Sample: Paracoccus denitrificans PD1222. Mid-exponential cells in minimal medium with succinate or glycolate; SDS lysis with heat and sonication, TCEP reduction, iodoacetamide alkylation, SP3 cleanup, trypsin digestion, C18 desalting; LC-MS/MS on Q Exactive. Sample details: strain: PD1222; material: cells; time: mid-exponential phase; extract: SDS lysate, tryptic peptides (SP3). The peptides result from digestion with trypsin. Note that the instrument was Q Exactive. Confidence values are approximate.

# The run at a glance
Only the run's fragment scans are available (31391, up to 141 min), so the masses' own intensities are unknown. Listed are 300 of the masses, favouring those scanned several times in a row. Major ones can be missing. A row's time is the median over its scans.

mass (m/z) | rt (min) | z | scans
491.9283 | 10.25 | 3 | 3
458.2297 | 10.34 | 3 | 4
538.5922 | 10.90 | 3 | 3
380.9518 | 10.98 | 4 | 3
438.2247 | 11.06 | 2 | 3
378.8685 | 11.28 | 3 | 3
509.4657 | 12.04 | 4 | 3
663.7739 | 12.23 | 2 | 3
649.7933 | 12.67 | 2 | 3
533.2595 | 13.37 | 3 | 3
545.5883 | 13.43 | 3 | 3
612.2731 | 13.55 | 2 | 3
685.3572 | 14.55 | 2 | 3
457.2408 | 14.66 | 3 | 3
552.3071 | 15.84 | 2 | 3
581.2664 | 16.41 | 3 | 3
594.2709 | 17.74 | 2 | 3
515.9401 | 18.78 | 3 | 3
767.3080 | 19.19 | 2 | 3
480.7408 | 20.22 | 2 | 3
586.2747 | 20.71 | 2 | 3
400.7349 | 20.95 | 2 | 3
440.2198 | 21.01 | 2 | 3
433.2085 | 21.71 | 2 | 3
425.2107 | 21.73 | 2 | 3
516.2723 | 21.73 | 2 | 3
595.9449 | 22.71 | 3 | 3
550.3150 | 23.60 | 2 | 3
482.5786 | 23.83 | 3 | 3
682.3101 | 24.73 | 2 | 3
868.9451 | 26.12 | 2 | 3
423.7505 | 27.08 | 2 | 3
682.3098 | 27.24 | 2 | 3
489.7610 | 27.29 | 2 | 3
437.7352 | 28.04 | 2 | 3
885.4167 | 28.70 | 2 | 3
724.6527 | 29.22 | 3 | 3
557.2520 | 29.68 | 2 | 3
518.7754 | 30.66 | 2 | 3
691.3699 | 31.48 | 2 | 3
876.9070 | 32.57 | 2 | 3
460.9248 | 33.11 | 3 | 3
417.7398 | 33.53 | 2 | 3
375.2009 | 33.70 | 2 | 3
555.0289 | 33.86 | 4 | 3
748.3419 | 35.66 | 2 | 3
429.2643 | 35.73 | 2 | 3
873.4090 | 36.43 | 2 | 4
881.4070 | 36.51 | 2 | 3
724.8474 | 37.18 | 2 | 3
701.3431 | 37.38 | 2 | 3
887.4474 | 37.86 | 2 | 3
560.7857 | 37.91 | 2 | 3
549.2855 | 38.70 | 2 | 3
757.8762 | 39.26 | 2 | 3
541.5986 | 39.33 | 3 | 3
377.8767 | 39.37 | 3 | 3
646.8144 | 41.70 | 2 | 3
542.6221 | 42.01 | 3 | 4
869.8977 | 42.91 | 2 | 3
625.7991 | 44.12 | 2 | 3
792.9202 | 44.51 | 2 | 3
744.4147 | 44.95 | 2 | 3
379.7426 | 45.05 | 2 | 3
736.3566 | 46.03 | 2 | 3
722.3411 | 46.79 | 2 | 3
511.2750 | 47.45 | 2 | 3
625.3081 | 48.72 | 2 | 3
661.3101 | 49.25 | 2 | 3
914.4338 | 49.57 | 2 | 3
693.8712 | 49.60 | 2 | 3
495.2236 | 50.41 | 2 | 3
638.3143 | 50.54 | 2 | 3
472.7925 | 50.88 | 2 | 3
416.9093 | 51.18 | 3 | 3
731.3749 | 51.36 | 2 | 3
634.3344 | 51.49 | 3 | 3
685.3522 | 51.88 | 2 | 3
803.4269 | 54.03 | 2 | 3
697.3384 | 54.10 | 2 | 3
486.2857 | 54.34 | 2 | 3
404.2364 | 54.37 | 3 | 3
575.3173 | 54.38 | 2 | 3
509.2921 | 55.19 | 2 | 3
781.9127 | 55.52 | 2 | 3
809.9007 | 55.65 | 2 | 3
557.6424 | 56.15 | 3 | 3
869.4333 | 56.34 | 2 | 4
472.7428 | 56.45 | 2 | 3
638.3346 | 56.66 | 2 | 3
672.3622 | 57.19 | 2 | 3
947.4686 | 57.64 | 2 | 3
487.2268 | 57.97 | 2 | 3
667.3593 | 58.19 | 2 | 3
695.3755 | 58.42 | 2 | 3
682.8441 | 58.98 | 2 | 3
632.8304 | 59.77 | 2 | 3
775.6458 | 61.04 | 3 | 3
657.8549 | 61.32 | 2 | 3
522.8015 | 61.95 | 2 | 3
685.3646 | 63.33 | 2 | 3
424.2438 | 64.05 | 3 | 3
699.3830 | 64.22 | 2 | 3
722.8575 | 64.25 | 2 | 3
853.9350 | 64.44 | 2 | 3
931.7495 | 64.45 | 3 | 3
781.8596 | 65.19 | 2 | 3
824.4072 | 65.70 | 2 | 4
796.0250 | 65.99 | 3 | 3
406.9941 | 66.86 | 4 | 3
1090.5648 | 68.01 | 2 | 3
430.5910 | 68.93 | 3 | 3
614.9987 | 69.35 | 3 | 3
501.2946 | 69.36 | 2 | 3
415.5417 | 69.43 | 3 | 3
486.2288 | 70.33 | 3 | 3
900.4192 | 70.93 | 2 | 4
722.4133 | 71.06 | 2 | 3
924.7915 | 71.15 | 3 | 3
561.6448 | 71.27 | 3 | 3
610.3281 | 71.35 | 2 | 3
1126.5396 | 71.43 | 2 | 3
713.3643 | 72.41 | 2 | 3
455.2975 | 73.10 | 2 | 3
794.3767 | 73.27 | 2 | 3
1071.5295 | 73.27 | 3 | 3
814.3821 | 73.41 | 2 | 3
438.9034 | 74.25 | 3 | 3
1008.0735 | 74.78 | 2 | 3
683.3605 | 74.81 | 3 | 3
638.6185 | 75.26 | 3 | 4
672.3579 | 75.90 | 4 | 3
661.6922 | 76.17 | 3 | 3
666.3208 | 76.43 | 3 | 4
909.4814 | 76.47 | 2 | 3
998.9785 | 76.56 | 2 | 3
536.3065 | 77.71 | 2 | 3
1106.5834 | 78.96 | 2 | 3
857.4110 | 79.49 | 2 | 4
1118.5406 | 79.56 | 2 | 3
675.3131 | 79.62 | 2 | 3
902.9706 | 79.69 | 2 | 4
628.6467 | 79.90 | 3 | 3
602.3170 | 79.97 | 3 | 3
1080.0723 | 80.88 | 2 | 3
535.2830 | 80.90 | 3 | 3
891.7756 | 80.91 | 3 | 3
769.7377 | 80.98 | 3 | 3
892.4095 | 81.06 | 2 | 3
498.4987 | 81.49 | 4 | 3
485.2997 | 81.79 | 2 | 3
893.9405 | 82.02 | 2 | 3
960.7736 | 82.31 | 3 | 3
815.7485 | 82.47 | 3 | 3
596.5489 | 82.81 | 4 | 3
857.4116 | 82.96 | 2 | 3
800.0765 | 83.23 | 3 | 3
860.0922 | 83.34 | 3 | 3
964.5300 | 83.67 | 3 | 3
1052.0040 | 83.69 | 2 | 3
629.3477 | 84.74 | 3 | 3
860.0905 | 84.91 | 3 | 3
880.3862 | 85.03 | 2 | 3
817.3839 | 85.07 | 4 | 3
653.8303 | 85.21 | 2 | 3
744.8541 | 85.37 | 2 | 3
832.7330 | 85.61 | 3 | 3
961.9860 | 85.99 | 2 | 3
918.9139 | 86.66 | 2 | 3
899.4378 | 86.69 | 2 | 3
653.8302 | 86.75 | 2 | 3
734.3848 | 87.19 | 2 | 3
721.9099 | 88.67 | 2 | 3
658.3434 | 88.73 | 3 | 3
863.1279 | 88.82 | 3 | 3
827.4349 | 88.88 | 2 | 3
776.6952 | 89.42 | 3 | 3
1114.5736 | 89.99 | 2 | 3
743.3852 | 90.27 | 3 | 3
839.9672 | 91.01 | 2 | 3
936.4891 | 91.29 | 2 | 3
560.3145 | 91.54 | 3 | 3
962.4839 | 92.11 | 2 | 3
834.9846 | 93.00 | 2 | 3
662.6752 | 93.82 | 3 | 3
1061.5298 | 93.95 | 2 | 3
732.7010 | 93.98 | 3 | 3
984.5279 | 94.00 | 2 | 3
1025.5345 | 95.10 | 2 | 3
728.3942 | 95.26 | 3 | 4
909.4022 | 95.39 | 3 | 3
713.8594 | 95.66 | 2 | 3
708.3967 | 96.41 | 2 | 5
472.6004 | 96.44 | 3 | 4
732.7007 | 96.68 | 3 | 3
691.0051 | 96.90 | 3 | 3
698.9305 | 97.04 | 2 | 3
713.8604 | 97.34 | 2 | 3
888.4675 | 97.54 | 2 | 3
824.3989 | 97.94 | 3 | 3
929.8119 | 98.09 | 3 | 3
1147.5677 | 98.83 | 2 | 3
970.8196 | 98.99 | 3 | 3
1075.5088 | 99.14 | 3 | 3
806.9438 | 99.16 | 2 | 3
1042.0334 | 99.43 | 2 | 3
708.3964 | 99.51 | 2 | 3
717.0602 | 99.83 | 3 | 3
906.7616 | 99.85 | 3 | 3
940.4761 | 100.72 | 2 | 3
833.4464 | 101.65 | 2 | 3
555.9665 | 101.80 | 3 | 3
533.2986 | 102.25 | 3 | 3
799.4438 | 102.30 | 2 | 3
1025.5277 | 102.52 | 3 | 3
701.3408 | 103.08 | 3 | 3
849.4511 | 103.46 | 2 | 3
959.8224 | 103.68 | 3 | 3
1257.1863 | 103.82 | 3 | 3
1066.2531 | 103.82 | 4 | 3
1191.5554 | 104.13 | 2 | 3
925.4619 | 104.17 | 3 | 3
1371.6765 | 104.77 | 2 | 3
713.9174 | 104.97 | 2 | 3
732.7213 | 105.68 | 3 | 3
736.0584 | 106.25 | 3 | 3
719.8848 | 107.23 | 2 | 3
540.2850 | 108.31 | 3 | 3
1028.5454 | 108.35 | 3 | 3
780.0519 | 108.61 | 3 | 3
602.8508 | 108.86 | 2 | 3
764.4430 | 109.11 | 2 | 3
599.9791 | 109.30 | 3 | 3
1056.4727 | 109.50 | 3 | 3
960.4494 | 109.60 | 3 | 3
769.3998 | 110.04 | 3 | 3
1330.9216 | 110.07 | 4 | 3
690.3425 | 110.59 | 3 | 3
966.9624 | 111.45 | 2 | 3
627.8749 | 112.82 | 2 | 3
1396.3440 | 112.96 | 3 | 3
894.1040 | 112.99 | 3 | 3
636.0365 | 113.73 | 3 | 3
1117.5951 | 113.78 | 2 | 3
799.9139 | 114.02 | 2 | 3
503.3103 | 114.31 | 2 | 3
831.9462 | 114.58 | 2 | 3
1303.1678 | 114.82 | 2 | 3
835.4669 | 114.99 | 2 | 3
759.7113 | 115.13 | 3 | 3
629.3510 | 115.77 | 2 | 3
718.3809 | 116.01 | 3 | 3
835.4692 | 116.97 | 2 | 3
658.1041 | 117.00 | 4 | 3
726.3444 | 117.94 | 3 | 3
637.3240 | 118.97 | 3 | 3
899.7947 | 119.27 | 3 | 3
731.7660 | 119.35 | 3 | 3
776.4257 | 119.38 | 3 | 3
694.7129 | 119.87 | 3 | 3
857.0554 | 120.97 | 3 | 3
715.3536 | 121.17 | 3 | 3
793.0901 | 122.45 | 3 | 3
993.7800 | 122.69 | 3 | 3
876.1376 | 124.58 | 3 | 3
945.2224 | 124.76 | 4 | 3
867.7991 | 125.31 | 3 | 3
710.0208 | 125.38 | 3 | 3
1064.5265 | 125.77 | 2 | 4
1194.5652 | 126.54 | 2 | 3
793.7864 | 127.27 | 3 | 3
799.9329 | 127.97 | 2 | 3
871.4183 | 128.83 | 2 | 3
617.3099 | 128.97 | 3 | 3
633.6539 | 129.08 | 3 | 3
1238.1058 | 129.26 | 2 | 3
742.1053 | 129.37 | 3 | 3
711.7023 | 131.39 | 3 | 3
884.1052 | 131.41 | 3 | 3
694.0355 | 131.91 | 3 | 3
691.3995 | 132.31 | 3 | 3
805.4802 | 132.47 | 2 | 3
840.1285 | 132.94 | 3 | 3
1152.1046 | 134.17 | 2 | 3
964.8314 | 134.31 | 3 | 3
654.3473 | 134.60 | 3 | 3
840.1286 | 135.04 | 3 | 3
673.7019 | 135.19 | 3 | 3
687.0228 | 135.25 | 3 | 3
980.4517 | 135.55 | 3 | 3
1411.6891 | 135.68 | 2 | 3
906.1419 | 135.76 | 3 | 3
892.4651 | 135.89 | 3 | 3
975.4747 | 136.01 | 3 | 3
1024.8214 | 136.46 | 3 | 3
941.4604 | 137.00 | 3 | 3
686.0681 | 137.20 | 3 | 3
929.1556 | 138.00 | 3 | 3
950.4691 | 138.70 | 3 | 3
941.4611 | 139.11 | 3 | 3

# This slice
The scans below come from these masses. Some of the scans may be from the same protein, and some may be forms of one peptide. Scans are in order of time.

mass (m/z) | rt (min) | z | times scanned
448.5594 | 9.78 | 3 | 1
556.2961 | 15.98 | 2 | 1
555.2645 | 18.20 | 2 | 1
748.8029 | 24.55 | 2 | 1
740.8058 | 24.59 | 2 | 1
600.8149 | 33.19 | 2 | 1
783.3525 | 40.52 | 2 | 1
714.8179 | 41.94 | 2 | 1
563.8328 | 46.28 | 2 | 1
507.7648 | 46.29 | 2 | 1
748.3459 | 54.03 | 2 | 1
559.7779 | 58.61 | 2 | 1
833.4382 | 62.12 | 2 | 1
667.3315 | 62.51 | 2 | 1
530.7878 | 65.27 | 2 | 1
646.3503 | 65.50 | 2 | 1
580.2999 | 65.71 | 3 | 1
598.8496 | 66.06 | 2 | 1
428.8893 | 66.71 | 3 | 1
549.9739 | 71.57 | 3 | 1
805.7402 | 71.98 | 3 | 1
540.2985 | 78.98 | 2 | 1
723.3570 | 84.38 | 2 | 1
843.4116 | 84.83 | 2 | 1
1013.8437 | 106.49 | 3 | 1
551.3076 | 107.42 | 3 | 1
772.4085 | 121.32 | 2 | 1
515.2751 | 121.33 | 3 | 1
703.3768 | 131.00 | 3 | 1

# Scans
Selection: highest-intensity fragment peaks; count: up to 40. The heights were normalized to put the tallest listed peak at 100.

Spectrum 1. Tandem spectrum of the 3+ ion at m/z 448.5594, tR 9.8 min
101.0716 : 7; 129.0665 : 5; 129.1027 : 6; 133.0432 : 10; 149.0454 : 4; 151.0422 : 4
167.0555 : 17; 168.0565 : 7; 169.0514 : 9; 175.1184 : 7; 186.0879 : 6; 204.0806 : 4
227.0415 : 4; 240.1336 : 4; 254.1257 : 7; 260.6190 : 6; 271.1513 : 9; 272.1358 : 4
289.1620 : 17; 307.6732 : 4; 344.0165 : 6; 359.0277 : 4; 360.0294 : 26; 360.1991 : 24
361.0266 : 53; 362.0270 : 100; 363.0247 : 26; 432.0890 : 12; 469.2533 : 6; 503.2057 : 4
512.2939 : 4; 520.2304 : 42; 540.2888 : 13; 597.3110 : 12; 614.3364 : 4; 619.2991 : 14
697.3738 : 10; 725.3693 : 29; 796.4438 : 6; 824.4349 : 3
Rank 1: NRPTAGQVC[Carbamidomethyl]AGGR (0.99)
Matched peaks: 101.0716 -> immonium Q, 133.0432 -> immonium C(cam), 175.1184 -> y1, 186.0879 -> int(AGG), 254.1257 -> b2-NH3, 260.6190 -> y5²⁺, 271.1513 -> b2, 272.1358 -> y3-NH3, 289.1620 -> y3, 360.1991 -> y4, 469.2533 -> b4, 503.2057 -> y5-NH3, 512.2939 -> a5, 520.2304 -> y5, 540.2888 -> b5, 597.3110 -> b6, 619.2991 -> y6, 697.3738 -> a7, 725.3693 -> b7, 796.4438 -> a8, 824.4349 -> b8

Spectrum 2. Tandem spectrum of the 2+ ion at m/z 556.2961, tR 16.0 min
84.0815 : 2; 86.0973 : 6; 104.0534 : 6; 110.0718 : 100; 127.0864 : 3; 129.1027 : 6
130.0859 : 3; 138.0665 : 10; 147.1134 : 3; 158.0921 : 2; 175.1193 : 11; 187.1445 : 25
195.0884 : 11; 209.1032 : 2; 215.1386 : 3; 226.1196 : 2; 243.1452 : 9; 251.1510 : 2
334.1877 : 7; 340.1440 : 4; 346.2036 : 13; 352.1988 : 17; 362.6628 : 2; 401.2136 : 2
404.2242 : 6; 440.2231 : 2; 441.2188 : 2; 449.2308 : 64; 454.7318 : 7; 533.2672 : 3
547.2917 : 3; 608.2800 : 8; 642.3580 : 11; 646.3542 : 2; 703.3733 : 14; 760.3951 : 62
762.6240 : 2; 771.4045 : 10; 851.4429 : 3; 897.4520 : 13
Rank 1: TLHGGLEATGR (0.99)
Matched peaks: 86.0973 -> immonium L/I, 110.0718 -> immonium H, 158.0921 -> y1-NH3, 175.1193 -> y1, 187.1445 -> a2, 195.0884 -> int(HG), 215.1386 -> b2, 251.1510 -> int(LH), 334.1877 -> b3-H2O, 352.1988 -> b3, 404.2242 -> y4, 440.2231 -> y9-H2O²⁺, 449.2308 -> y9²⁺, 533.2672 -> y5, 547.2917 -> precursor-H2O²⁺, 646.3542 -> y6, 703.3733 -> y7, 760.3951 -> y8, 897.4520 -> y9

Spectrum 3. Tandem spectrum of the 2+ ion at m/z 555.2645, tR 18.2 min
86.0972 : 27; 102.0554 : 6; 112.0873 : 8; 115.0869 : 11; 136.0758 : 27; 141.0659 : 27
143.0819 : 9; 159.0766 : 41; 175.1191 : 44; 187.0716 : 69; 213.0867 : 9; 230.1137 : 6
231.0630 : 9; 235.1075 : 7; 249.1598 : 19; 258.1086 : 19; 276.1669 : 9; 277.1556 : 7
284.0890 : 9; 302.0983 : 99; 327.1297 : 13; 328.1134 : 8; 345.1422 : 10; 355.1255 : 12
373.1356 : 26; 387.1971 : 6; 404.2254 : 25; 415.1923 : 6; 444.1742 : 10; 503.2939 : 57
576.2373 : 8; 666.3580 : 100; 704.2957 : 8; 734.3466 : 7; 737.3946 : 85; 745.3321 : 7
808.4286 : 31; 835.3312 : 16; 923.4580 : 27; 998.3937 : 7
Rank 1: ADDAAYVQTR (0.99)
Matched peaks: 112.0873 -> immonium R-NH3, 115.0869 -> int(AA-CO), 136.0758 -> immonium Y, 143.0819 -> int(AA), 159.0766 -> a2, 175.1191 -> y1, 187.0716 -> b2, 230.1137 -> int(QT), 231.0630 -> int(DD), 235.1075 -> int(AY), 258.1086 -> int(DAA), 276.1669 -> y2, 284.0890 -> b3-H2O, 302.0983 -> b3, 345.1422 -> a4, 355.1255 -> b4-H2O, 373.1356 -> b4, 387.1971 -> y3-NH3, 404.2254 -> y3, 444.1742 -> b5, 503.2939 -> y4, 666.3580 -> y5, 737.3946 -> y6, 808.4286 -> y7, 923.4580 -> y8
Another precursor seems to contribute: IYMQDGNDR/2 at m/z 556.25, with 277.1556 -> b2, 576.2373 -> y5, 704.2957 -> y6, 835.3312 -> y7, 998.3937 -> y8

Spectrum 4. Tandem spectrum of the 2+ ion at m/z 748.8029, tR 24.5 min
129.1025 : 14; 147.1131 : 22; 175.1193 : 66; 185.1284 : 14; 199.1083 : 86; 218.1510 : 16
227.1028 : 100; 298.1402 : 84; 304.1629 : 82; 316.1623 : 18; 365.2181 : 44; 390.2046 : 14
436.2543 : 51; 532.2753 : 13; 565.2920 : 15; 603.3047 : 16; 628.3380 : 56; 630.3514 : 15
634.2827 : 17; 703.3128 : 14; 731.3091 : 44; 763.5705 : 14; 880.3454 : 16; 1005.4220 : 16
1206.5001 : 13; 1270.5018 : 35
Rank 1: PEAM[Oxidation]TAMDSQDER (0.90) / PEAMTAM[Oxidation]DSQDER (0.10)
Same sequence; the site is what is uncertain.
Matched peaks (top candidate): 175.1193 -> y1, 199.1083 -> a2, 227.1028 -> b2, 298.1402 -> b3, 304.1629 -> y2, 634.2827 -> y5, 731.3091 -> y6-H2O, 880.3454 -> y7, 1206.5001 -> y11-CH4SO, 1270.5018 -> y11

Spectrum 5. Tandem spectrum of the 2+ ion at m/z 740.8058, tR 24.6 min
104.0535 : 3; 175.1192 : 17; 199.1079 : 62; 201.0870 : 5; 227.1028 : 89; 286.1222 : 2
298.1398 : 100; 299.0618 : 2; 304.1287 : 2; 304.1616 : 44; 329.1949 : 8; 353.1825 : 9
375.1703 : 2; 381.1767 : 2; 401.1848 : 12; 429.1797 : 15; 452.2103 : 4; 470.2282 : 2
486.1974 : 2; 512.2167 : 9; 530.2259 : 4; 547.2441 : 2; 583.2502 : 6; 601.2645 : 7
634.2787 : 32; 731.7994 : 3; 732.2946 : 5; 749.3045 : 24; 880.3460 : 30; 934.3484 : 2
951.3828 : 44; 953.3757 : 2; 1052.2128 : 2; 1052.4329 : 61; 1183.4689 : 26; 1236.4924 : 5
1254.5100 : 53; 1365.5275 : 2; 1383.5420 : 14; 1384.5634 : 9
Against scan 4, this peptide measures about 15.99 Da lighter. Shared peaks include that scan's b2, b3, y1, y2, y5 and y7. Moved by the same mass: scan 4's y11 to 1254.5100.
Rank 1: PEAMTAMDSQDER (0.99)
Matched peaks: 104.0535 -> immonium M, 175.1192 -> y1, 199.1079 -> a2, 201.0870 -> int(EA), 227.1028 -> b2, 298.1398 -> b3, 304.1616 -> y2, 375.1703 -> int(AMTA), 401.1848 -> a4, 429.1797 -> b4, 512.2167 -> b5-H2O, 530.2259 -> b5, 547.2441 -> y4, 583.2502 -> b6-H2O, 601.2645 -> b6, 634.2787 -> y5, 731.7994 -> precursor-H2O²⁺, 749.3045 -> y6, 880.3460 -> y7, 951.3828 -> y8, 1052.4329 -> y9, 1183.4689 -> y10, 1236.4924 -> y11-H2O, 1254.5100 -> y11, 1365.5275 -> y12-H2O, 1383.5420 -> y12

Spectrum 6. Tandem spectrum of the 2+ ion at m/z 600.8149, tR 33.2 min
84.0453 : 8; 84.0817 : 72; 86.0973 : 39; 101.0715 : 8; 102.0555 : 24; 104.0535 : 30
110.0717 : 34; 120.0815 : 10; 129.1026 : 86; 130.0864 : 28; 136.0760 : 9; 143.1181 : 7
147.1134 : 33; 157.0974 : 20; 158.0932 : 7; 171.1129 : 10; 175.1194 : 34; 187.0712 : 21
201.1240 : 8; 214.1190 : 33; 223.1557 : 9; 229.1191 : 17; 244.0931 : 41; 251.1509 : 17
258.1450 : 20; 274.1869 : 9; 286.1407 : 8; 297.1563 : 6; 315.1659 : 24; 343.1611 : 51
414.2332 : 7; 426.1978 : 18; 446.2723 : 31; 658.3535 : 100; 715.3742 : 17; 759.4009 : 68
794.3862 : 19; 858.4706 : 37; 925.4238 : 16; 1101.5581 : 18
Rank 1: VGGEVTPDTLGR (0.99)
Matched peaks: 84.0453 -> immonium E-H2O, 86.0973 -> immonium L/I, 102.0555 -> immonium E, 129.1026 -> a2, 143.1181 -> int(LG-CO), 157.0974 -> b2, 158.0932 -> y1-NH3, 171.1129 -> int(LG), 175.1194 -> y1, 187.0712 -> int(GE), 201.1240 -> int(VT), 214.1190 -> b3, 229.1191 -> int(EV), 244.0931 -> int(GGE), 286.1407 -> int(GEV), 315.1659 -> a4, 343.1611 -> b4, 446.2723 -> y4, 658.3535 -> y6, 759.4009 -> y7, 858.4706 -> y8, 1101.5581 -> y11

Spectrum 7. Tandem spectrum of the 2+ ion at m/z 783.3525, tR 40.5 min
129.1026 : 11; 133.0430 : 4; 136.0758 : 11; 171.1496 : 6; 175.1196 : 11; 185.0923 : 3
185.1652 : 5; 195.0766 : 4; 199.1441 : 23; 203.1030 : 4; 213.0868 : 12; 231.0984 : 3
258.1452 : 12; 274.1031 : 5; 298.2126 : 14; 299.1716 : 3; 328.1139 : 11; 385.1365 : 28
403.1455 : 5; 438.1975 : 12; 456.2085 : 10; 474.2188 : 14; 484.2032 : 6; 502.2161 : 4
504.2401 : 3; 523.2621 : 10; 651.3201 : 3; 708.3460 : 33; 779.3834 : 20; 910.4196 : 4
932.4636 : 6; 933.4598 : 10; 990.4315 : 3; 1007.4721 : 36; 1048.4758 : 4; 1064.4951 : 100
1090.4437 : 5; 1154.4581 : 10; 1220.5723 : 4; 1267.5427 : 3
Rank 1: ETDGVGPMAGQSNFR (0.99)
Matched peaks: 175.1196 -> y1, 203.1030 -> a2, 213.0868 -> b2-H2O, 231.0984 -> b2, 274.1031 -> int(TDG), 328.1139 -> b3-H2O, 385.1365 -> b4-H2O, 403.1455 -> b4, 474.2188 -> a5, 484.2032 -> b5-H2O, 502.2161 -> b5, 504.2401 -> y9²⁺, 523.2621 -> y4, 651.3201 -> y5, 708.3460 -> y6, 779.3834 -> y7, 910.4196 -> y8, 1007.4721 -> y9, 1064.4951 -> y10, 1220.5723 -> y12

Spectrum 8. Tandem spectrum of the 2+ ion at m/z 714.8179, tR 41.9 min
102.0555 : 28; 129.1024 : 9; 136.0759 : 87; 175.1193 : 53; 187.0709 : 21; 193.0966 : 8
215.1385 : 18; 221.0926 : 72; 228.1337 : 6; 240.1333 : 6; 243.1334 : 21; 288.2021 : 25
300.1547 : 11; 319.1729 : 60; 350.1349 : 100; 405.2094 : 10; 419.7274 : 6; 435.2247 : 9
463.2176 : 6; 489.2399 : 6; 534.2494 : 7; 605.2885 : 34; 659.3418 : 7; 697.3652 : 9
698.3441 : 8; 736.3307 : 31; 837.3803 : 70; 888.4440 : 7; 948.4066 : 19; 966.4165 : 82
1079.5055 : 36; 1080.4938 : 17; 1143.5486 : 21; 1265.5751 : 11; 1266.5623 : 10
Rank 1: YGEIETMAETER (0.99)
Matched peaks: 102.0555 -> immonium E, 136.0759 -> immonium Y, 175.1193 -> y1, 187.0709 -> int(GE), 193.0966 -> a2, 215.1385 -> int(EI-CO), 221.0926 -> b2, 243.1334 -> int(EI), 300.1547 -> int(GEI), 350.1349 -> b3, 405.2094 -> y3, 435.2247 -> a4, 463.2176 -> b4, 534.2494 -> y4, 605.2885 -> y5, 736.3307 -> y6, 837.3803 -> y7, 948.4066 -> y8-H2O, 966.4165 -> y8, 1079.5055 -> y9, 1265.5751 -> y11

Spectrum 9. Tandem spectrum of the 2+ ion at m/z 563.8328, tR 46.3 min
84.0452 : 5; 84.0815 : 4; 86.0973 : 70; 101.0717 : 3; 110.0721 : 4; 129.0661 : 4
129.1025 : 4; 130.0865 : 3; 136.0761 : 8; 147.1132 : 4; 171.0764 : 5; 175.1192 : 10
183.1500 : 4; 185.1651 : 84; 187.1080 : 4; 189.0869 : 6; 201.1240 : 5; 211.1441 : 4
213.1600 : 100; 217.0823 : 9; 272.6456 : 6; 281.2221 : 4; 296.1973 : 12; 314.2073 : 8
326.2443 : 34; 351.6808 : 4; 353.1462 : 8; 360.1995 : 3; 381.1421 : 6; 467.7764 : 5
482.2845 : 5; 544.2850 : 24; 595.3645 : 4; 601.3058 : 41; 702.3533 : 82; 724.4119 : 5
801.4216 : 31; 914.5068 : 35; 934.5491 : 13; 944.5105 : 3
Rank 1: LVLVTGPSGAGR (0.99)
Matched peaks: 86.0973 -> immonium L/I, 101.0717 -> int(GA-CO), 129.0661 -> int(GA), 175.1192 -> y1, 185.1651 -> a2, 201.1240 -> int(VT), 213.1600 -> b2, 272.6456 -> y6²⁺, 296.1973 -> int(LVT-H2O), 314.2073 -> int(LVT), 326.2443 -> b3, 351.6808 -> y8²⁺, 360.1995 -> y4, 544.2850 -> y6, 601.3058 -> y7, 702.3533 -> y8, 801.4216 -> y9, 914.5068 -> y10

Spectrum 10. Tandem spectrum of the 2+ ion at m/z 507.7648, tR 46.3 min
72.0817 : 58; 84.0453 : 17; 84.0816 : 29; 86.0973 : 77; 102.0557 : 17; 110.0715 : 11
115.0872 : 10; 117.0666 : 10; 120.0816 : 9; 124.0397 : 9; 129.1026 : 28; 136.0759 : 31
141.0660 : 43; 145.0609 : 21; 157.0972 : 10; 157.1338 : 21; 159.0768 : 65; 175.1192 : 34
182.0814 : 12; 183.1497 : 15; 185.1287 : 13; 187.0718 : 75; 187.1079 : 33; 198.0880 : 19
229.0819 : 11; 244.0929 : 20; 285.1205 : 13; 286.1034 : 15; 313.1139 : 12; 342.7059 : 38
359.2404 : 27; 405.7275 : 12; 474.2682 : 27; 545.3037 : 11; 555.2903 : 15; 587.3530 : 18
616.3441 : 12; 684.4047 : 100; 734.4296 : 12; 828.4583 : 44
Rank 1: GEGSPLDAIR (0.99)
Matched peaks: 84.0453 -> immonium E-H2O, 86.0973 -> immonium L/I, 102.0557 -> immonium E, 117.0666 -> int(GS-CO), 145.0609 -> int(GS), 157.1338 -> int(AI-CO), 159.0768 -> a2, 175.1192 -> y1, 185.1287 -> int(AI), 187.0718 -> b2, 244.0929 -> b3, 313.1139 -> b4-H2O, 342.7059 -> y6²⁺, 359.2404 -> y3, 405.7275 -> y8-H2O²⁺, 474.2682 -> y4, 587.3530 -> y5, 684.4047 -> y6, 828.4583 -> y8

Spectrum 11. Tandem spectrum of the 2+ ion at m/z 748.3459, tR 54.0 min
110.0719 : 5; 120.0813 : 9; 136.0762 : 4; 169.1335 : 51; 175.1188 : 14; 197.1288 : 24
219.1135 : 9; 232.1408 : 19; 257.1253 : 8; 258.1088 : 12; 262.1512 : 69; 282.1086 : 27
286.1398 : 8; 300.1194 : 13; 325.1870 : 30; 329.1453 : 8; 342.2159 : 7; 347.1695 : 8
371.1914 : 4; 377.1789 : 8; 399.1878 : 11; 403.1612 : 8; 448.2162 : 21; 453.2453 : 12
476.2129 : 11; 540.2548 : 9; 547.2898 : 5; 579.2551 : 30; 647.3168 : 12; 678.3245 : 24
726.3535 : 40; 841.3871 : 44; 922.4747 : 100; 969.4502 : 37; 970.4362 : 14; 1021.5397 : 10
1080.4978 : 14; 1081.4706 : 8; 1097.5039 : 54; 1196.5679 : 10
Rank 1: DSPVQQYVMADSR (0.99)
Matched peaks: 136.0762 -> immonium Y, 169.1335 -> int(PV-CO), 175.1188 -> y1, 197.1288 -> int(PV), 257.1253 -> int(QQ), 262.1512 -> y2, 282.1086 -> b3-H2O, 300.1194 -> b3, 325.1870 -> int(PVQ), 371.1914 -> a4, 377.1789 -> y3, 399.1878 -> b4, 448.2162 -> y4, 453.2453 -> int(PVQQ), 540.2548 -> y9-H2O²⁺, 579.2551 -> y5, 647.3168 -> y11²⁺, 678.3245 -> y6, 841.3871 -> y7, 969.4502 -> y8, 1097.5039 -> y9, 1196.5679 -> y10

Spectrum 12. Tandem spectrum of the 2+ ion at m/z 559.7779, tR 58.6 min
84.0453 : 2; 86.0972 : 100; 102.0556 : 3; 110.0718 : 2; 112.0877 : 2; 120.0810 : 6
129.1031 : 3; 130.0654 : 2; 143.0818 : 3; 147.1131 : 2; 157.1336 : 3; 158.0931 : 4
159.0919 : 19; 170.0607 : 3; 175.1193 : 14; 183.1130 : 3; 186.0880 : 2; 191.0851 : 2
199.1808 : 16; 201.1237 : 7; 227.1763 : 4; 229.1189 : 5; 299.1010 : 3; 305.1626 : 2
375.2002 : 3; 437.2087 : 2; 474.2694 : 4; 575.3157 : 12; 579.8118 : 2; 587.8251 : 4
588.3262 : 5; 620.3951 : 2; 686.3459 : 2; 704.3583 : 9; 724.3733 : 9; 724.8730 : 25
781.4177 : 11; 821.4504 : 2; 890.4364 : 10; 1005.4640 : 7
Rank 1: IDWETVAER (0.99)
Matched peaks: 84.0453 -> immonium E-H2O, 86.0972 -> immonium L/I, 102.0556 -> immonium E, 112.0877 -> immonium R-NH3, 158.0931 -> y1-NH3, 159.0919 -> immonium W, 175.1193 -> y1, 201.1237 -> a2, 229.1189 -> b2, 375.2002 -> y3, 437.2087 -> y7-NH3²⁺, 474.2694 -> y4, 575.3157 -> y5, 686.3459 -> y6-H2O, 704.3583 -> y6, 890.4364 -> y7, 1005.4640 -> y8

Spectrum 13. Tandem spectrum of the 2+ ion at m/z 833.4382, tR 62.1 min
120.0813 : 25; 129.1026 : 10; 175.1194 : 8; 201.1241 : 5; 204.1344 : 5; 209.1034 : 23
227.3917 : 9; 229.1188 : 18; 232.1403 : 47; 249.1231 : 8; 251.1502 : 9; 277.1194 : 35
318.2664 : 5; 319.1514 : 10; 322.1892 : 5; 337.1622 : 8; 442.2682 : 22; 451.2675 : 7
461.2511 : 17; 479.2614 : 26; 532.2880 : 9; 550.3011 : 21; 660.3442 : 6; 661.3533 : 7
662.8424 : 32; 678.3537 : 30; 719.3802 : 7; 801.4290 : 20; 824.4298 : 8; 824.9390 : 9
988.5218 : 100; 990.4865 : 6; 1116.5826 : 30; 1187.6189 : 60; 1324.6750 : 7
Rank 1: EVLHAQPVNFALDGR (0.99)
Matched peaks: 120.0813 -> immonium F, 175.1194 -> y1, 201.1241 -> a2, 209.1034 -> int(HA), 229.1188 -> b2, 232.1403 -> y2, 251.1502 -> int(LH), 322.1892 -> int(LHA), 337.1622 -> int(HAQ), 451.2675 -> a4, 461.2511 -> b4-H2O, 479.2614 -> b4, 532.2880 -> b5-H2O, 550.3011 -> b5, 660.3442 -> b6-H2O, 662.8424 -> y12²⁺, 678.3537 -> b6, 719.3802 -> y13²⁺, 824.4298 -> precursor-H2O²⁺, 824.9390 -> precursor-H2O²⁺ 13C, 988.5218 -> b9, 1116.5826 -> y10, 1187.6189 -> y11, 1324.6750 -> y12

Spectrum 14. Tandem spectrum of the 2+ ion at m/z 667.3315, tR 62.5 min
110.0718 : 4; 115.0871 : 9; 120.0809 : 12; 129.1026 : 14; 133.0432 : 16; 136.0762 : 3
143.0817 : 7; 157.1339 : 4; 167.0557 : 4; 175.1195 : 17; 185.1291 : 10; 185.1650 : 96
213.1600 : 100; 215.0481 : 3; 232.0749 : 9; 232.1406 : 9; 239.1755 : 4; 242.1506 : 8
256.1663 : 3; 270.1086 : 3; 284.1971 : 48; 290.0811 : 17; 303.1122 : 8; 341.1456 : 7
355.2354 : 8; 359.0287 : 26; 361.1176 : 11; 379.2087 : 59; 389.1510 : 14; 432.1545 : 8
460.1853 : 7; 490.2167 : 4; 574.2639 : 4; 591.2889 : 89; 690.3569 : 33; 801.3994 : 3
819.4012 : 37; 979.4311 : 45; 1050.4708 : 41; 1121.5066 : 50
Rank 1: VLAAC[Carbamidomethyl]EVPDFGR (0.99)
Matched peaks: 115.0871 -> int(AA-CO), 120.0809 -> immonium F, 133.0432 -> immonium C(cam), 143.0817 -> int(AA), 157.1339 -> int(LA-CO), 175.1195 -> y1, 185.1291 -> int(LA), 185.1650 -> a2, 213.1600 -> b2, 232.0749 -> int(AC[Carbamidomethyl]), 232.1406 -> y2, 256.1663 -> int(LAA), 284.1971 -> b3, 290.0811 -> int(C[Carbamidomethyl]E), 303.1122 -> int(AAC[Carbamidomethyl]), 355.2354 -> b4, 361.1176 -> int(AC[Carbamidomethyl]E), 379.2087 -> y3, 389.1510 -> int(C[Carbamidomethyl]EV), 432.1545 -> int(AAC[Carbamidomethyl]E), 460.1853 -> int(AC[Carbamidomethyl]EV), 490.2167 -> y8²⁺, 574.2639 -> y5-NH3, 591.2889 -> y5, 690.3569 -> y6, 819.4012 -> y7, 979.4311 -> y8, 1050.4708 -> y9, 1121.5066 -> y10

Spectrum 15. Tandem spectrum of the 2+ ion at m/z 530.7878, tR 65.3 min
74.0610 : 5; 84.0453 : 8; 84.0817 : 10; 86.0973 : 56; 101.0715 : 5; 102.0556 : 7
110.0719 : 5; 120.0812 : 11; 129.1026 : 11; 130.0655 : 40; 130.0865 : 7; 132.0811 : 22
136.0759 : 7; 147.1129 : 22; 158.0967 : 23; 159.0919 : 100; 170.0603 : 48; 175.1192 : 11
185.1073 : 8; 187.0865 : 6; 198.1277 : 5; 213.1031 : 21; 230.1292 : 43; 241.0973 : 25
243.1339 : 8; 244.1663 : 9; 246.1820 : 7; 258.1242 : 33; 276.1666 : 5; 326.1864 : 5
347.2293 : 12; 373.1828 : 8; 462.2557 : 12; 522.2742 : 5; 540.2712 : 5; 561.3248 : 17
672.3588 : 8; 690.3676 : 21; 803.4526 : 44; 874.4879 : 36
Rank 1: WALEVDTVK (0.99)
Matched peaks: 74.0610 -> immonium T, 84.0453 -> immonium E-H2O, 84.0817 -> immonium K-NH3, 86.0973 -> immonium L/I, 102.0556 -> immonium E, 129.1026 -> y1-H2O, 130.0865 -> y1-NH3, 147.1129 -> y1, 159.0919 -> immonium W, 230.1292 -> a2, 243.1339 -> int(LE), 246.1820 -> y2, 258.1242 -> b2, 347.2293 -> y3, 462.2557 -> y4, 522.2742 -> precursor-NH3²⁺, 561.3248 -> y5, 672.3588 -> y6-H2O, 690.3676 -> y6, 803.4526 -> y7, 874.4879 -> y8

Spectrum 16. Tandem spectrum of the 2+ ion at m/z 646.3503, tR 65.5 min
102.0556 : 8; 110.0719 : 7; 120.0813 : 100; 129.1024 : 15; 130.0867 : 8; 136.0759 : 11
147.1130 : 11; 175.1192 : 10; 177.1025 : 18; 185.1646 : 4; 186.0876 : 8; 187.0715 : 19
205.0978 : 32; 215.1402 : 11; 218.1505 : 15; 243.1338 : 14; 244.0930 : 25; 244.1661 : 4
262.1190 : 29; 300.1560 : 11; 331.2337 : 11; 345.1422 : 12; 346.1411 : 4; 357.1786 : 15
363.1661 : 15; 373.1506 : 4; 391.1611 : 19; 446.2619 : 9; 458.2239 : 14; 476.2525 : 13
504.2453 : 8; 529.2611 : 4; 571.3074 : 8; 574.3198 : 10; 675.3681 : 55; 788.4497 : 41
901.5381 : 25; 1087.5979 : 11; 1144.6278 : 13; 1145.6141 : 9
Rank 1: FGGELITQDIAK (0.99)
Matched peaks: 102.0556 -> immonium E, 120.0813 -> immonium F, 129.1024 -> y1-H2O, 130.0867 -> y1-NH3, 147.1130 -> y1, 177.1025 -> a2, 187.0715 -> int(GE), 205.0978 -> b2, 215.1402 -> int(IT), 218.1505 -> y2, 243.1338 -> int(EL), 244.0930 -> int(QD), 262.1190 -> b3, 300.1560 -> int(GEL), 331.2337 -> y3, 345.1422 -> int(TQD), 357.1786 -> int(QDI), 363.1661 -> a4, 373.1506 -> b4-H2O, 391.1611 -> b4, 446.2619 -> y4, 458.2239 -> int(ITQD), 476.2525 -> a5, 504.2453 -> b5, 574.3198 -> y5, 675.3681 -> y6, 788.4497 -> y7, 901.5381 -> y8, 1087.5979 -> y10, 1144.6278 -> y11

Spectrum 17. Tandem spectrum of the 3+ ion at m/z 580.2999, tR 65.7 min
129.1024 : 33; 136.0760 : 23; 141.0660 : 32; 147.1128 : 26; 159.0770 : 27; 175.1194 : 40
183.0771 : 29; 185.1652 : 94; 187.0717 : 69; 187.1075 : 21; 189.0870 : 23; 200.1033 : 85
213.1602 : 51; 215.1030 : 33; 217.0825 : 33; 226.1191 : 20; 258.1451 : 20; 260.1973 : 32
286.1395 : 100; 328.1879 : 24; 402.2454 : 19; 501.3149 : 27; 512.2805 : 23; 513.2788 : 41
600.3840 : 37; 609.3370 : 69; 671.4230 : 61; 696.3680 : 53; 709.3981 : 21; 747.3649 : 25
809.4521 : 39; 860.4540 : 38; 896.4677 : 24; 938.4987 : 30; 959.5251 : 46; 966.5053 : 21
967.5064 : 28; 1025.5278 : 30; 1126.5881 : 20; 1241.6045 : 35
Rank 1: ADVLVDTSELSPHDLK (0.99)
Matched peaks: 129.1024 -> y1-H2O, 147.1128 -> y1, 159.0770 -> a2, 187.0717 -> b2, 258.1451 -> a3, 260.1973 -> y2, 286.1395 -> b3, 328.1879 -> int(DVL), 512.2805 -> y4, 609.3370 -> y5, 696.3680 -> y6, 809.4521 -> y7, 938.4987 -> y8, 1025.5278 -> y9, 1241.6045 -> y11
Another precursor seems to contribute: RVADAPVGEAVAVVVQR/3 at m/z 579.33, with 175.1194 -> y1, 402.2454 -> y3, 501.3149 -> y4, 513.2788 -> b5, 600.3840 -> y5, 671.4230 -> y6, 709.3981 -> b7, 966.5053 -> b10

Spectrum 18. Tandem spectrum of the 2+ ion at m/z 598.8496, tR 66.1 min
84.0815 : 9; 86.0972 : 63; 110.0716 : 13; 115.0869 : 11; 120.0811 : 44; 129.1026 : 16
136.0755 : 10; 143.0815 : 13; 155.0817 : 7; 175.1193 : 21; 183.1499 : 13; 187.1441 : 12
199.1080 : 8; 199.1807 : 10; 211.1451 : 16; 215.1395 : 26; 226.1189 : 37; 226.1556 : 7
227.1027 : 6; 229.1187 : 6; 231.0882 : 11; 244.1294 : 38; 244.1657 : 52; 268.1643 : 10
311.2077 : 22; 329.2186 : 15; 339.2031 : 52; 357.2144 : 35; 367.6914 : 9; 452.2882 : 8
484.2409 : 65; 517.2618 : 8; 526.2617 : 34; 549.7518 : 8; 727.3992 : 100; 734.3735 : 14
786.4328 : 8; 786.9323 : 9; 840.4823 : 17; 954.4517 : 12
Rank 1: AATLIPLSADPK (0.99)
Matched peaks: 84.0815 -> immonium K-NH3, 86.0972 -> immonium L/I, 115.0869 -> a2, 129.1026 -> y1-H2O, 143.0815 -> b2, 183.1499 -> int(IP-CO), 187.1441 -> int(TL-CO), 211.1451 -> int(IP), 215.1395 -> int(TL), 226.1189 -> b3-H2O, 226.1556 -> y2-H2O, 244.1294 -> b3, 244.1657 -> y2, 329.2186 -> a4, 339.2031 -> b4-H2O, 357.2144 -> b4, 452.2882 -> b5-H2O, 484.2409 -> int(PLSAD), 517.2618 -> y5, 727.3992 -> y7, 840.4823 -> y8

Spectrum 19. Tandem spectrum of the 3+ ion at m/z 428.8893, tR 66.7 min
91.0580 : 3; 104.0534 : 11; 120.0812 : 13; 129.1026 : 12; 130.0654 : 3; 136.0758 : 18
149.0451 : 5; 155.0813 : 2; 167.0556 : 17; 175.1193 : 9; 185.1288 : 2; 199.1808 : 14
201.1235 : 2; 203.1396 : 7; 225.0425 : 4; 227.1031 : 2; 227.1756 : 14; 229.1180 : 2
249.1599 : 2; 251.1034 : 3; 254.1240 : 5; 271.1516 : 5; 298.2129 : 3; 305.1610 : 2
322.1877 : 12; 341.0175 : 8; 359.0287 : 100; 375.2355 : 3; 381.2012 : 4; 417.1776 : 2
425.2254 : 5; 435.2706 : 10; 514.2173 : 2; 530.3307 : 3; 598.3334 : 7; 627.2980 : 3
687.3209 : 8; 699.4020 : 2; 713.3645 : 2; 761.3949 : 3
Rank 1: NRPGFDYLFR (0.99)
Matched peaks: 120.0812 -> immonium F, 136.0758 -> immonium Y, 175.1193 -> y1, 254.1240 -> b2-NH3, 271.1516 -> b2, 305.1610 -> y2-NH3, 322.1877 -> y2, 417.1776 -> int(PGFD), 425.2254 -> b4, 435.2706 -> y3, 598.3334 -> y4, 687.3209 -> b6, 713.3645 -> y5

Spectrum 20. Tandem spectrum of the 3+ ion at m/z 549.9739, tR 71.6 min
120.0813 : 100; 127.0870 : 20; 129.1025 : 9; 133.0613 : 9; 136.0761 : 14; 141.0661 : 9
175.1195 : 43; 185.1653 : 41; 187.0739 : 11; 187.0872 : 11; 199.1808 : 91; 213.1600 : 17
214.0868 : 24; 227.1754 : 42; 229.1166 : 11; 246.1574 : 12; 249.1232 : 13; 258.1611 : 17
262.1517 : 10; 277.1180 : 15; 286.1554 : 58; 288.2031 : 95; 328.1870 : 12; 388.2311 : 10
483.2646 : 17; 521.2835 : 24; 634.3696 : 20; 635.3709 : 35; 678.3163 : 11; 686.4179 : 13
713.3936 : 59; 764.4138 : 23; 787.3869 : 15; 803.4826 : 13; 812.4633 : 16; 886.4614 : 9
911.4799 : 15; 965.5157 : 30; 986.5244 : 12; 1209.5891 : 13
Rank 1: LIVLDEPTNHLDIR (0.90)
Matched peaks: 175.1195 -> y1, 199.1808 -> a2, 227.1754 -> b2, 288.2031 -> y2, 328.1870 -> int(VLD), 483.2646 -> y8²⁺, 635.3709 -> y5-H2O, 965.5157 -> y8, 1209.5891 -> y10

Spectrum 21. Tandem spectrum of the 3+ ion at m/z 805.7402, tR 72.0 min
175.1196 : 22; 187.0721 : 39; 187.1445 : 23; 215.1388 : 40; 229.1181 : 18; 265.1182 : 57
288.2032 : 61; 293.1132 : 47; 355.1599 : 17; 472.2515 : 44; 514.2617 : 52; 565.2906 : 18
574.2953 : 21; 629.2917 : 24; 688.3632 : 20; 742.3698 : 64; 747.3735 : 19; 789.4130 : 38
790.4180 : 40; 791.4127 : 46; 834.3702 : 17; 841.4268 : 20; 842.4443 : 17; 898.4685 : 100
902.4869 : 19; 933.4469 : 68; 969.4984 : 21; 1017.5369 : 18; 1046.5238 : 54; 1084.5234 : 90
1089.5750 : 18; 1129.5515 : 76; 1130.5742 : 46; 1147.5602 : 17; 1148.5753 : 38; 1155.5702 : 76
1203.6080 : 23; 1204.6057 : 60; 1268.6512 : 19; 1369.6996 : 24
Rank 1: DAPAVHQDVITLADAGVIDHTEK (0.99)
Matched peaks: 187.0721 -> b2, 187.1445 -> int(IT-CO), 215.1388 -> int(IT), 229.1181 -> int(ID), 355.1599 -> b4, 514.2617 -> y4, 565.2906 -> b11-H2O²⁺, 574.2953 -> b11²⁺, 629.2917 -> y5, 742.3698 -> y6, 791.4127 -> y15²⁺, 834.3702 -> b8, 841.4268 -> y7, 898.4685 -> y8, 933.4469 -> b9, 969.4984 -> y9, 1046.5238 -> b10, 1084.5234 -> y10, 1129.5515 -> b11-H2O, 1147.5602 -> b11, 1155.5702 -> y11, 1268.6512 -> y12, 1369.6996 -> y13

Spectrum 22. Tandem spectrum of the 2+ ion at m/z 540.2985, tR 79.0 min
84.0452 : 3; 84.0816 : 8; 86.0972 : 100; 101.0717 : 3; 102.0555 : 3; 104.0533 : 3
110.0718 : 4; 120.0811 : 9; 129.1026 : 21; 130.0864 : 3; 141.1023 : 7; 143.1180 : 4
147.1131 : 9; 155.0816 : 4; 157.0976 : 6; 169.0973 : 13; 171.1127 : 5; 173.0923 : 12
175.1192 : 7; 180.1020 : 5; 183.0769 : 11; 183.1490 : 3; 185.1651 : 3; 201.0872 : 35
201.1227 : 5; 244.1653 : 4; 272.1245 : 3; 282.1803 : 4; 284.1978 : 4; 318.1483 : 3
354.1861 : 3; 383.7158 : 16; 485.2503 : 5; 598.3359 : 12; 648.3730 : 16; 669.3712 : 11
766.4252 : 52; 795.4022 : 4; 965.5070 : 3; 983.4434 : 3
Rank 1: EAIPALYFR (0.99)
Matched peaks: 84.0452 -> immonium E-H2O, 86.0972 -> immonium L/I, 102.0555 -> a1, 120.0811 -> immonium F, 141.1023 -> int(PA-CO), 169.0973 -> int(PA), 173.0923 -> a2, 175.1192 -> y1, 183.0769 -> b2-H2O, 201.0872 -> b2, 282.1803 -> int(AIP), 383.7158 -> y6²⁺, 485.2503 -> y3, 598.3359 -> y4, 669.3712 -> y5, 766.4252 -> y6

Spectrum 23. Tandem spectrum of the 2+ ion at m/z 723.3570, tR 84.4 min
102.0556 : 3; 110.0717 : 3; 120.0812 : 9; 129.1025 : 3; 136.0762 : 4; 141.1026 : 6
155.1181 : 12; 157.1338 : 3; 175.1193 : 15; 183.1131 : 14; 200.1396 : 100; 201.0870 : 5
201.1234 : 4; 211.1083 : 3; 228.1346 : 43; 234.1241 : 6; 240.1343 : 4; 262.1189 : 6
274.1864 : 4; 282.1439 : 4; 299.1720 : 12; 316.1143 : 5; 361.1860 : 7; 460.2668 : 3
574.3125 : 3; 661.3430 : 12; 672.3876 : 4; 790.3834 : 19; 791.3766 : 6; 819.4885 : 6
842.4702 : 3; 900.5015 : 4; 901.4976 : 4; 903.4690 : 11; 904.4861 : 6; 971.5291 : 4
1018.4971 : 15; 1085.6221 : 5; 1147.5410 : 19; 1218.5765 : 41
Rank 1: NIAEDIESNWVR (0.99)
Matched peaks: 102.0556 -> immonium E, 175.1193 -> y1, 200.1396 -> a2, 201.0870 -> int(AE), 211.1083 -> b2-NH3, 228.1346 -> b2, 274.1864 -> y2, 282.1439 -> b3-NH3, 299.1720 -> b3, 316.1143 -> int(AED), 460.2668 -> y3, 574.3125 -> y4, 661.3430 -> y5, 790.3834 -> y6, 903.4690 -> y7, 1018.4971 -> y8, 1147.5410 -> y9, 1218.5765 -> y10

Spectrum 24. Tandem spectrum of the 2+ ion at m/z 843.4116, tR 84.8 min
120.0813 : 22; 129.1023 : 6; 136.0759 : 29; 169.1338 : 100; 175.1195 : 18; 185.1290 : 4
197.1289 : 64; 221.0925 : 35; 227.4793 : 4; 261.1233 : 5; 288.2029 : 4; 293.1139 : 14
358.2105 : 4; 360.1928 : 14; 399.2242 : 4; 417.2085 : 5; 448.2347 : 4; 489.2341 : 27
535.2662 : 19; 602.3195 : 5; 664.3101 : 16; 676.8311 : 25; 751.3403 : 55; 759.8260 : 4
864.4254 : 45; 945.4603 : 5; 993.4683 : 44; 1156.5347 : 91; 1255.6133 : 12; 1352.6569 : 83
Rank 1: YGIPVYELSESC[Carbamidomethyl]IR (0.99)
Matched peaks: 136.0759 -> immonium Y, 169.1338 -> int(PV-CO), 175.1195 -> y1, 197.1289 -> int(PV), 221.0925 -> b2, 288.2029 -> y2, 293.1139 -> int(YE), 360.1928 -> int(PVY), 448.2347 -> y3, 489.2341 -> int(PVYE), 535.2662 -> y4, 602.3195 -> int(PVYEL), 664.3101 -> y5, 676.8311 -> y11²⁺, 751.3403 -> y6, 864.4254 -> y7, 993.4683 -> y8, 1156.5347 -> y9, 1352.6569 -> y11

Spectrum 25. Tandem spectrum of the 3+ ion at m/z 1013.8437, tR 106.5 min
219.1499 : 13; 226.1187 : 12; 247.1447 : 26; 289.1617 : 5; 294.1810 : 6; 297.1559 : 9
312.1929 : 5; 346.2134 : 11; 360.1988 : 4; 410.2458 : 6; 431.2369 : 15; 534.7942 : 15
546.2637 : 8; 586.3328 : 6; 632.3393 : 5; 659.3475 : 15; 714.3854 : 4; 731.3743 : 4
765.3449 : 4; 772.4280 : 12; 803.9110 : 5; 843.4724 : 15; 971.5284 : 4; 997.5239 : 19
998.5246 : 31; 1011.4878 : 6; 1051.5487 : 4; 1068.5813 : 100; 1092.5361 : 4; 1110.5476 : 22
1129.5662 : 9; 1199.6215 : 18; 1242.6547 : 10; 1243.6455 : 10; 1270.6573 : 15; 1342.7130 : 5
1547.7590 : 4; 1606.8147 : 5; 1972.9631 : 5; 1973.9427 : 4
Rank 1: VFVYDSGDKVPLTAGGYAMPQAIIDAAGGR (0.99)
Matched peaks: 219.1499 -> a2, 226.1187 -> int(PQ), 247.1447 -> b2, 289.1617 -> y3, 294.1810 -> int(PLT-H2O), 297.1559 -> int(PQA), 312.1929 -> int(PLT), 346.2134 -> b3, 360.1988 -> y4, 431.2369 -> y5, 534.7942 -> y11²⁺, 546.2637 -> y6, 659.3475 -> y7, 772.4280 -> y8, 803.9110 -> b16²⁺, 843.4724 -> y9, 971.5284 -> y10, 1011.4878 -> b9, 1051.5487 -> y11-NH3, 1068.5813 -> y11, 1092.5361 -> b10-H2O, 1110.5476 -> b10, 1199.6215 -> y12, 1270.6573 -> y13, 1547.7590 -> y16, 1606.8147 -> b16

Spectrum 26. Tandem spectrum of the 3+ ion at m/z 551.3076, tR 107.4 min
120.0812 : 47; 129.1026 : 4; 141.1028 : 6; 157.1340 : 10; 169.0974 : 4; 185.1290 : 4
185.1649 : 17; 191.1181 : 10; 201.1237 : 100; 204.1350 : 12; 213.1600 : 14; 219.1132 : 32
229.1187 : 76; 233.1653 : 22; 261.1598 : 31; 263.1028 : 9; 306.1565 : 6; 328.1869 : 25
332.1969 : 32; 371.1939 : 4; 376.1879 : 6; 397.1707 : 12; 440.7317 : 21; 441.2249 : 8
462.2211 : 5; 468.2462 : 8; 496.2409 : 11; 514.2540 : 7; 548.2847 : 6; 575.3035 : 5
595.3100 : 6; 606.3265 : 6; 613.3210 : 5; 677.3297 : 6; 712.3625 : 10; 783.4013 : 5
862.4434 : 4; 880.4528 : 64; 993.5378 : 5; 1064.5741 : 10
Rank 1: DLVLFALPAHLEEGK (0.99)
Matched peaks: 120.0812 -> immonium F, 129.1026 -> y1-H2O, 141.1028 -> int(PA-CO), 157.1340 -> int(AL-CO), 169.0974 -> int(PA), 185.1290 -> int(AL), 185.1649 -> int(LV-CO), 191.1181 -> int(FA-CO), 201.1237 -> a2, 204.1350 -> y2, 213.1600 -> int(LV), 219.1132 -> int(FA), 229.1187 -> b2, 233.1653 -> int(LF-CO), 261.1598 -> int(LF), 306.1565 -> int(PAH), 328.1869 -> b3, 332.1969 -> int(LFA), 440.7317 -> y8²⁺, 462.2211 -> y4, 548.2847 -> int(PAHLE), 575.3035 -> y5, 606.3265 -> y11²⁺, 677.3297 -> int(PAHLEE), 712.3625 -> y6, 783.4013 -> y7, 862.4434 -> y8-H2O, 880.4528 -> y8, 993.5378 -> y9, 1064.5741 -> y10

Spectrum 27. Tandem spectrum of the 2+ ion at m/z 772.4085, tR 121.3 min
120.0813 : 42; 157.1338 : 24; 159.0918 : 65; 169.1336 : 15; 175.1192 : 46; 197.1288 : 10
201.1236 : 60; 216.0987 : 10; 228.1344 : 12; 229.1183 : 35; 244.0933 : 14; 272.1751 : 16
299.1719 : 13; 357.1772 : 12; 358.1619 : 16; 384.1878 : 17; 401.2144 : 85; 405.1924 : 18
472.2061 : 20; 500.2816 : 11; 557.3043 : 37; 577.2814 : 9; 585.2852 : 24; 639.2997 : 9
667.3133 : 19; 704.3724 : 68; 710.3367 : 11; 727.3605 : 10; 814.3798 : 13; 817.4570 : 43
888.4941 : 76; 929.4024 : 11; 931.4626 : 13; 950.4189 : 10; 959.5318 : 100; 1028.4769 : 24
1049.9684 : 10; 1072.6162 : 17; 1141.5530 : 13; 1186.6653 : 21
Rank 1: DLENLAAIFGVPER (0.99)
Matched peaks: 120.0813 -> immonium F, 169.1336 -> int(VP-CO), 175.1192 -> y1, 197.1288 -> int(VP), 201.1236 -> a2, 216.0987 -> int(EN-CO), 228.1344 -> int(NL), 229.1183 -> b2, 244.0933 -> int(EN), 299.1719 -> int(NLA), 357.1772 -> int(LEN), 358.1619 -> b3, 384.1878 -> y3-NH3, 401.2144 -> y3, 472.2061 -> b4, 500.2816 -> y4, 557.3043 -> y5, 585.2852 -> b5, 639.2997 -> b6-NH3, 704.3724 -> y6, 710.3367 -> b7-NH3, 727.3605 -> b7, 817.4570 -> y7, 888.4941 -> y8, 959.5318 -> y9, 1072.6162 -> y10, 1186.6653 -> y11
Another precursor seems to contribute: FAWIVDFPMYEK/2 at m/z 773.37, with 405.1924 -> b3, 667.3133 -> y5, 814.3798 -> y6, 929.4024 -> y7, 1028.4769 -> y8, 1141.5530 -> y9

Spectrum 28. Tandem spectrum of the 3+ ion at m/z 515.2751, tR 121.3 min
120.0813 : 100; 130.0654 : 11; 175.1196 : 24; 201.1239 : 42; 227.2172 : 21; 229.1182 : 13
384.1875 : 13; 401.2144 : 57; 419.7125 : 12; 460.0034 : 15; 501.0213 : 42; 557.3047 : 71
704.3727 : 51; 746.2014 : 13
Same neutral mass as scan 27, at another charge and at about the same time. Recurring here: scan 27's b2, y1, y3, y5 and y6.
Rank 1: DLENLAAIFGVPER (0.90)
Matched peaks: 120.0813 -> immonium F, 175.1196 -> y1, 201.1239 -> a2, 229.1182 -> b2, 384.1875 -> y3-NH3, 401.2144 -> y3, 557.3047 -> y5, 704.3727 -> y6

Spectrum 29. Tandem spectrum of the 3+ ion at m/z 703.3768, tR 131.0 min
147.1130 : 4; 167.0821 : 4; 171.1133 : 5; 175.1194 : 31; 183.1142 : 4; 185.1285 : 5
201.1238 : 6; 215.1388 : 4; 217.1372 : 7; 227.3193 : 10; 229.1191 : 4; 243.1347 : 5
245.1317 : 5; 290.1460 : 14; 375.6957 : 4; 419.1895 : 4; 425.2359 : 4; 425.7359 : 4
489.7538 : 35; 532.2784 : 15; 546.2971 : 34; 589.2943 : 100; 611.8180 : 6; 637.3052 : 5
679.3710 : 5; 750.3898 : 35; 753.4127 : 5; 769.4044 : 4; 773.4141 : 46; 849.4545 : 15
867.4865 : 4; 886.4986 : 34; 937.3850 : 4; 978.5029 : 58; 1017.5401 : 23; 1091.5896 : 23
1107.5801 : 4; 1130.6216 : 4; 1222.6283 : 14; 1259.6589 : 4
Rank 1: AVAHGSNLVEIMLALGLEDR (0.99)
Matched peaks: 171.1133 -> b2, 175.1194 -> y1, 185.1285 -> int(LA), 201.1238 -> int(VE-CO), 215.1388 -> int(EI-CO), 217.1372 -> int(IM-CO), 229.1191 -> int(VE), 243.1347 -> int(EI), 245.1317 -> int(IM), 290.1460 -> y2, 375.6957 -> b8²⁺, 419.1895 -> y3, 425.2359 -> b9²⁺, 425.7359 -> b9²⁺ 13C, 489.7538 -> b10²⁺, 532.2784 -> y4, 546.2971 -> b11²⁺, 589.2943 -> y5, 611.8180 -> b12²⁺, 637.3052 -> b7, 750.3898 -> b8, 773.4141 -> y7, 849.4545 -> b9, 886.4986 -> y8, 978.5029 -> b10, 1017.5401 -> y9, 1091.5896 -> b11, 1130.6216 -> y10, 1222.6283 -> b12, 1259.6589 -> y11

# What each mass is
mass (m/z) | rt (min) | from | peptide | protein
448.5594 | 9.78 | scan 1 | NRPTAGQVC[Carbamidomethyl]AGGR | ABC transporter related protein (A1BBJ5)
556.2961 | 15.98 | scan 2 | TLHGGLEATGR | ftsA
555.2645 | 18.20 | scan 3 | ADDAAYVQTR | Uncharacterized protein (A1B438)
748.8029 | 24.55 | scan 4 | PEAM[Oxidation]TAMDSQDER (site uncertain) | Pden_2850
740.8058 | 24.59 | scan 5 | PEAMTAMDSQDER | Pden_2850
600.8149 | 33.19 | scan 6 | VGGEVTPDTLGR | Periplasmic binding protein (A1BBJ6)
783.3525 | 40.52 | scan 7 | ETDGVGPMAGQSNFR | ftsA
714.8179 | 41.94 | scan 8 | YGEIETMAETER | ftsA
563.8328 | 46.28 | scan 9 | LVLVTGPSGAGR | Pden_2850
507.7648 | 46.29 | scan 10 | GEGSPLDAIR | Pden_2850
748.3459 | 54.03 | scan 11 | DSPVQQYVMADSR | Pden_2850
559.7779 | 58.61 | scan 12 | IDWETVAER | Periplasmic binding protein (A1BBJ6)
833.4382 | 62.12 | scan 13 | EVLHAQPVNFALDGR | ftsA
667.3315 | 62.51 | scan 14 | VLAAC[Carbamidomethyl]EVPDFGR | ftsA
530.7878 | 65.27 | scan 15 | WALEVDTVK | Uncharacterized protein (A1B438)
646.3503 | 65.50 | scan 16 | FGGELITQDIAK | ftsA
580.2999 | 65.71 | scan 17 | ADVLVDTSELSPHDLK | Pden_2850
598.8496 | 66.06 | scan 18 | AATLIPLSADPK | Uncharacterized protein (A1B438)
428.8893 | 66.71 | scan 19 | NRPGFDYLFR | Periplasmic binding protein (A1BBJ6)
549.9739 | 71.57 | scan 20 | LIVLDEPTNHLDIR | ABC transporter related protein (A1BBJ5)
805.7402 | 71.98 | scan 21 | DAPAVHQDVITLADAGVIDHTEK | Uncharacterized protein (A1AZA4)
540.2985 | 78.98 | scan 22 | EAIPALYFR | Uncharacterized protein (A1AZA4)
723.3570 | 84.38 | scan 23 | NIAEDIESNWVR | Periplasmic binding protein (A1BBJ6)
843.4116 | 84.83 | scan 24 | YGIPVYELSESC[Carbamidomethyl]IR | Periplasmic binding protein (A1BBJ6)
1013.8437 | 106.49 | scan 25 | VFVYDSGDKVPLTAGGYAMPQAIIDAAGGR | Periplasmic binding protein (A1BBJ6)
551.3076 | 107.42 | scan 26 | DLVLFALPAHLEEGK | Pden_2850
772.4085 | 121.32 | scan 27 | DLENLAAIFGVPER | Periplasmic binding protein (A1BBJ6)
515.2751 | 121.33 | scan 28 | DLENLAAIFGVPER | Periplasmic binding protein (A1BBJ6)
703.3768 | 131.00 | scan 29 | AVAHGSNLVEIMLALGLEDR | Periplasmic binding protein (A1BBJ6)

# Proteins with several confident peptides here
- Scans 1 and 20: 2 peptides of ABC transporter related protein (Pden_4828, A1BBJ5). These scans cover residues 55-67 and 162-175 of its 258 residues.
- Scans 2, 7, 8, 13, 14 and 16: 6 peptides of Cell division protein FtsA (ftsA, A1BAK8). These scans cover residues 49-63, 77-88, 141-152, 155-169, 263-274 and 288-298 of its 444 residues.
- Scans 3, 15 and 18: 3 peptides of Uncharacterized protein (Pden_2190, A1B438). These scans cover residues 32-53 and 86-94 of its 145 residues.
- Scans 4, 5, 9, 10, 11, 17 and 26: 6 peptides of Nucleotide-binding protein Pden_2850 (Pden_2850, A1B5Z0). These scans cover residues 2-14, 18-29, 123-132, 145-160, 217-229 and 239-253 of its 319 residues.
- Scans 6, 12, 19, 23, 24, 25, 27, 28 and 29: 8 peptides of Periplasmic binding protein (Pden_4829, A1BBJ6). These scans cover residues 45-64, 119-144, 149-172 and 200-250 of its 317 residues.
- Scans 21 and 22: 2 peptides of Uncharacterized protein (Pden_0486, A1AZA4). These scans cover residues 32-40 and 78-100 of its 127 residues.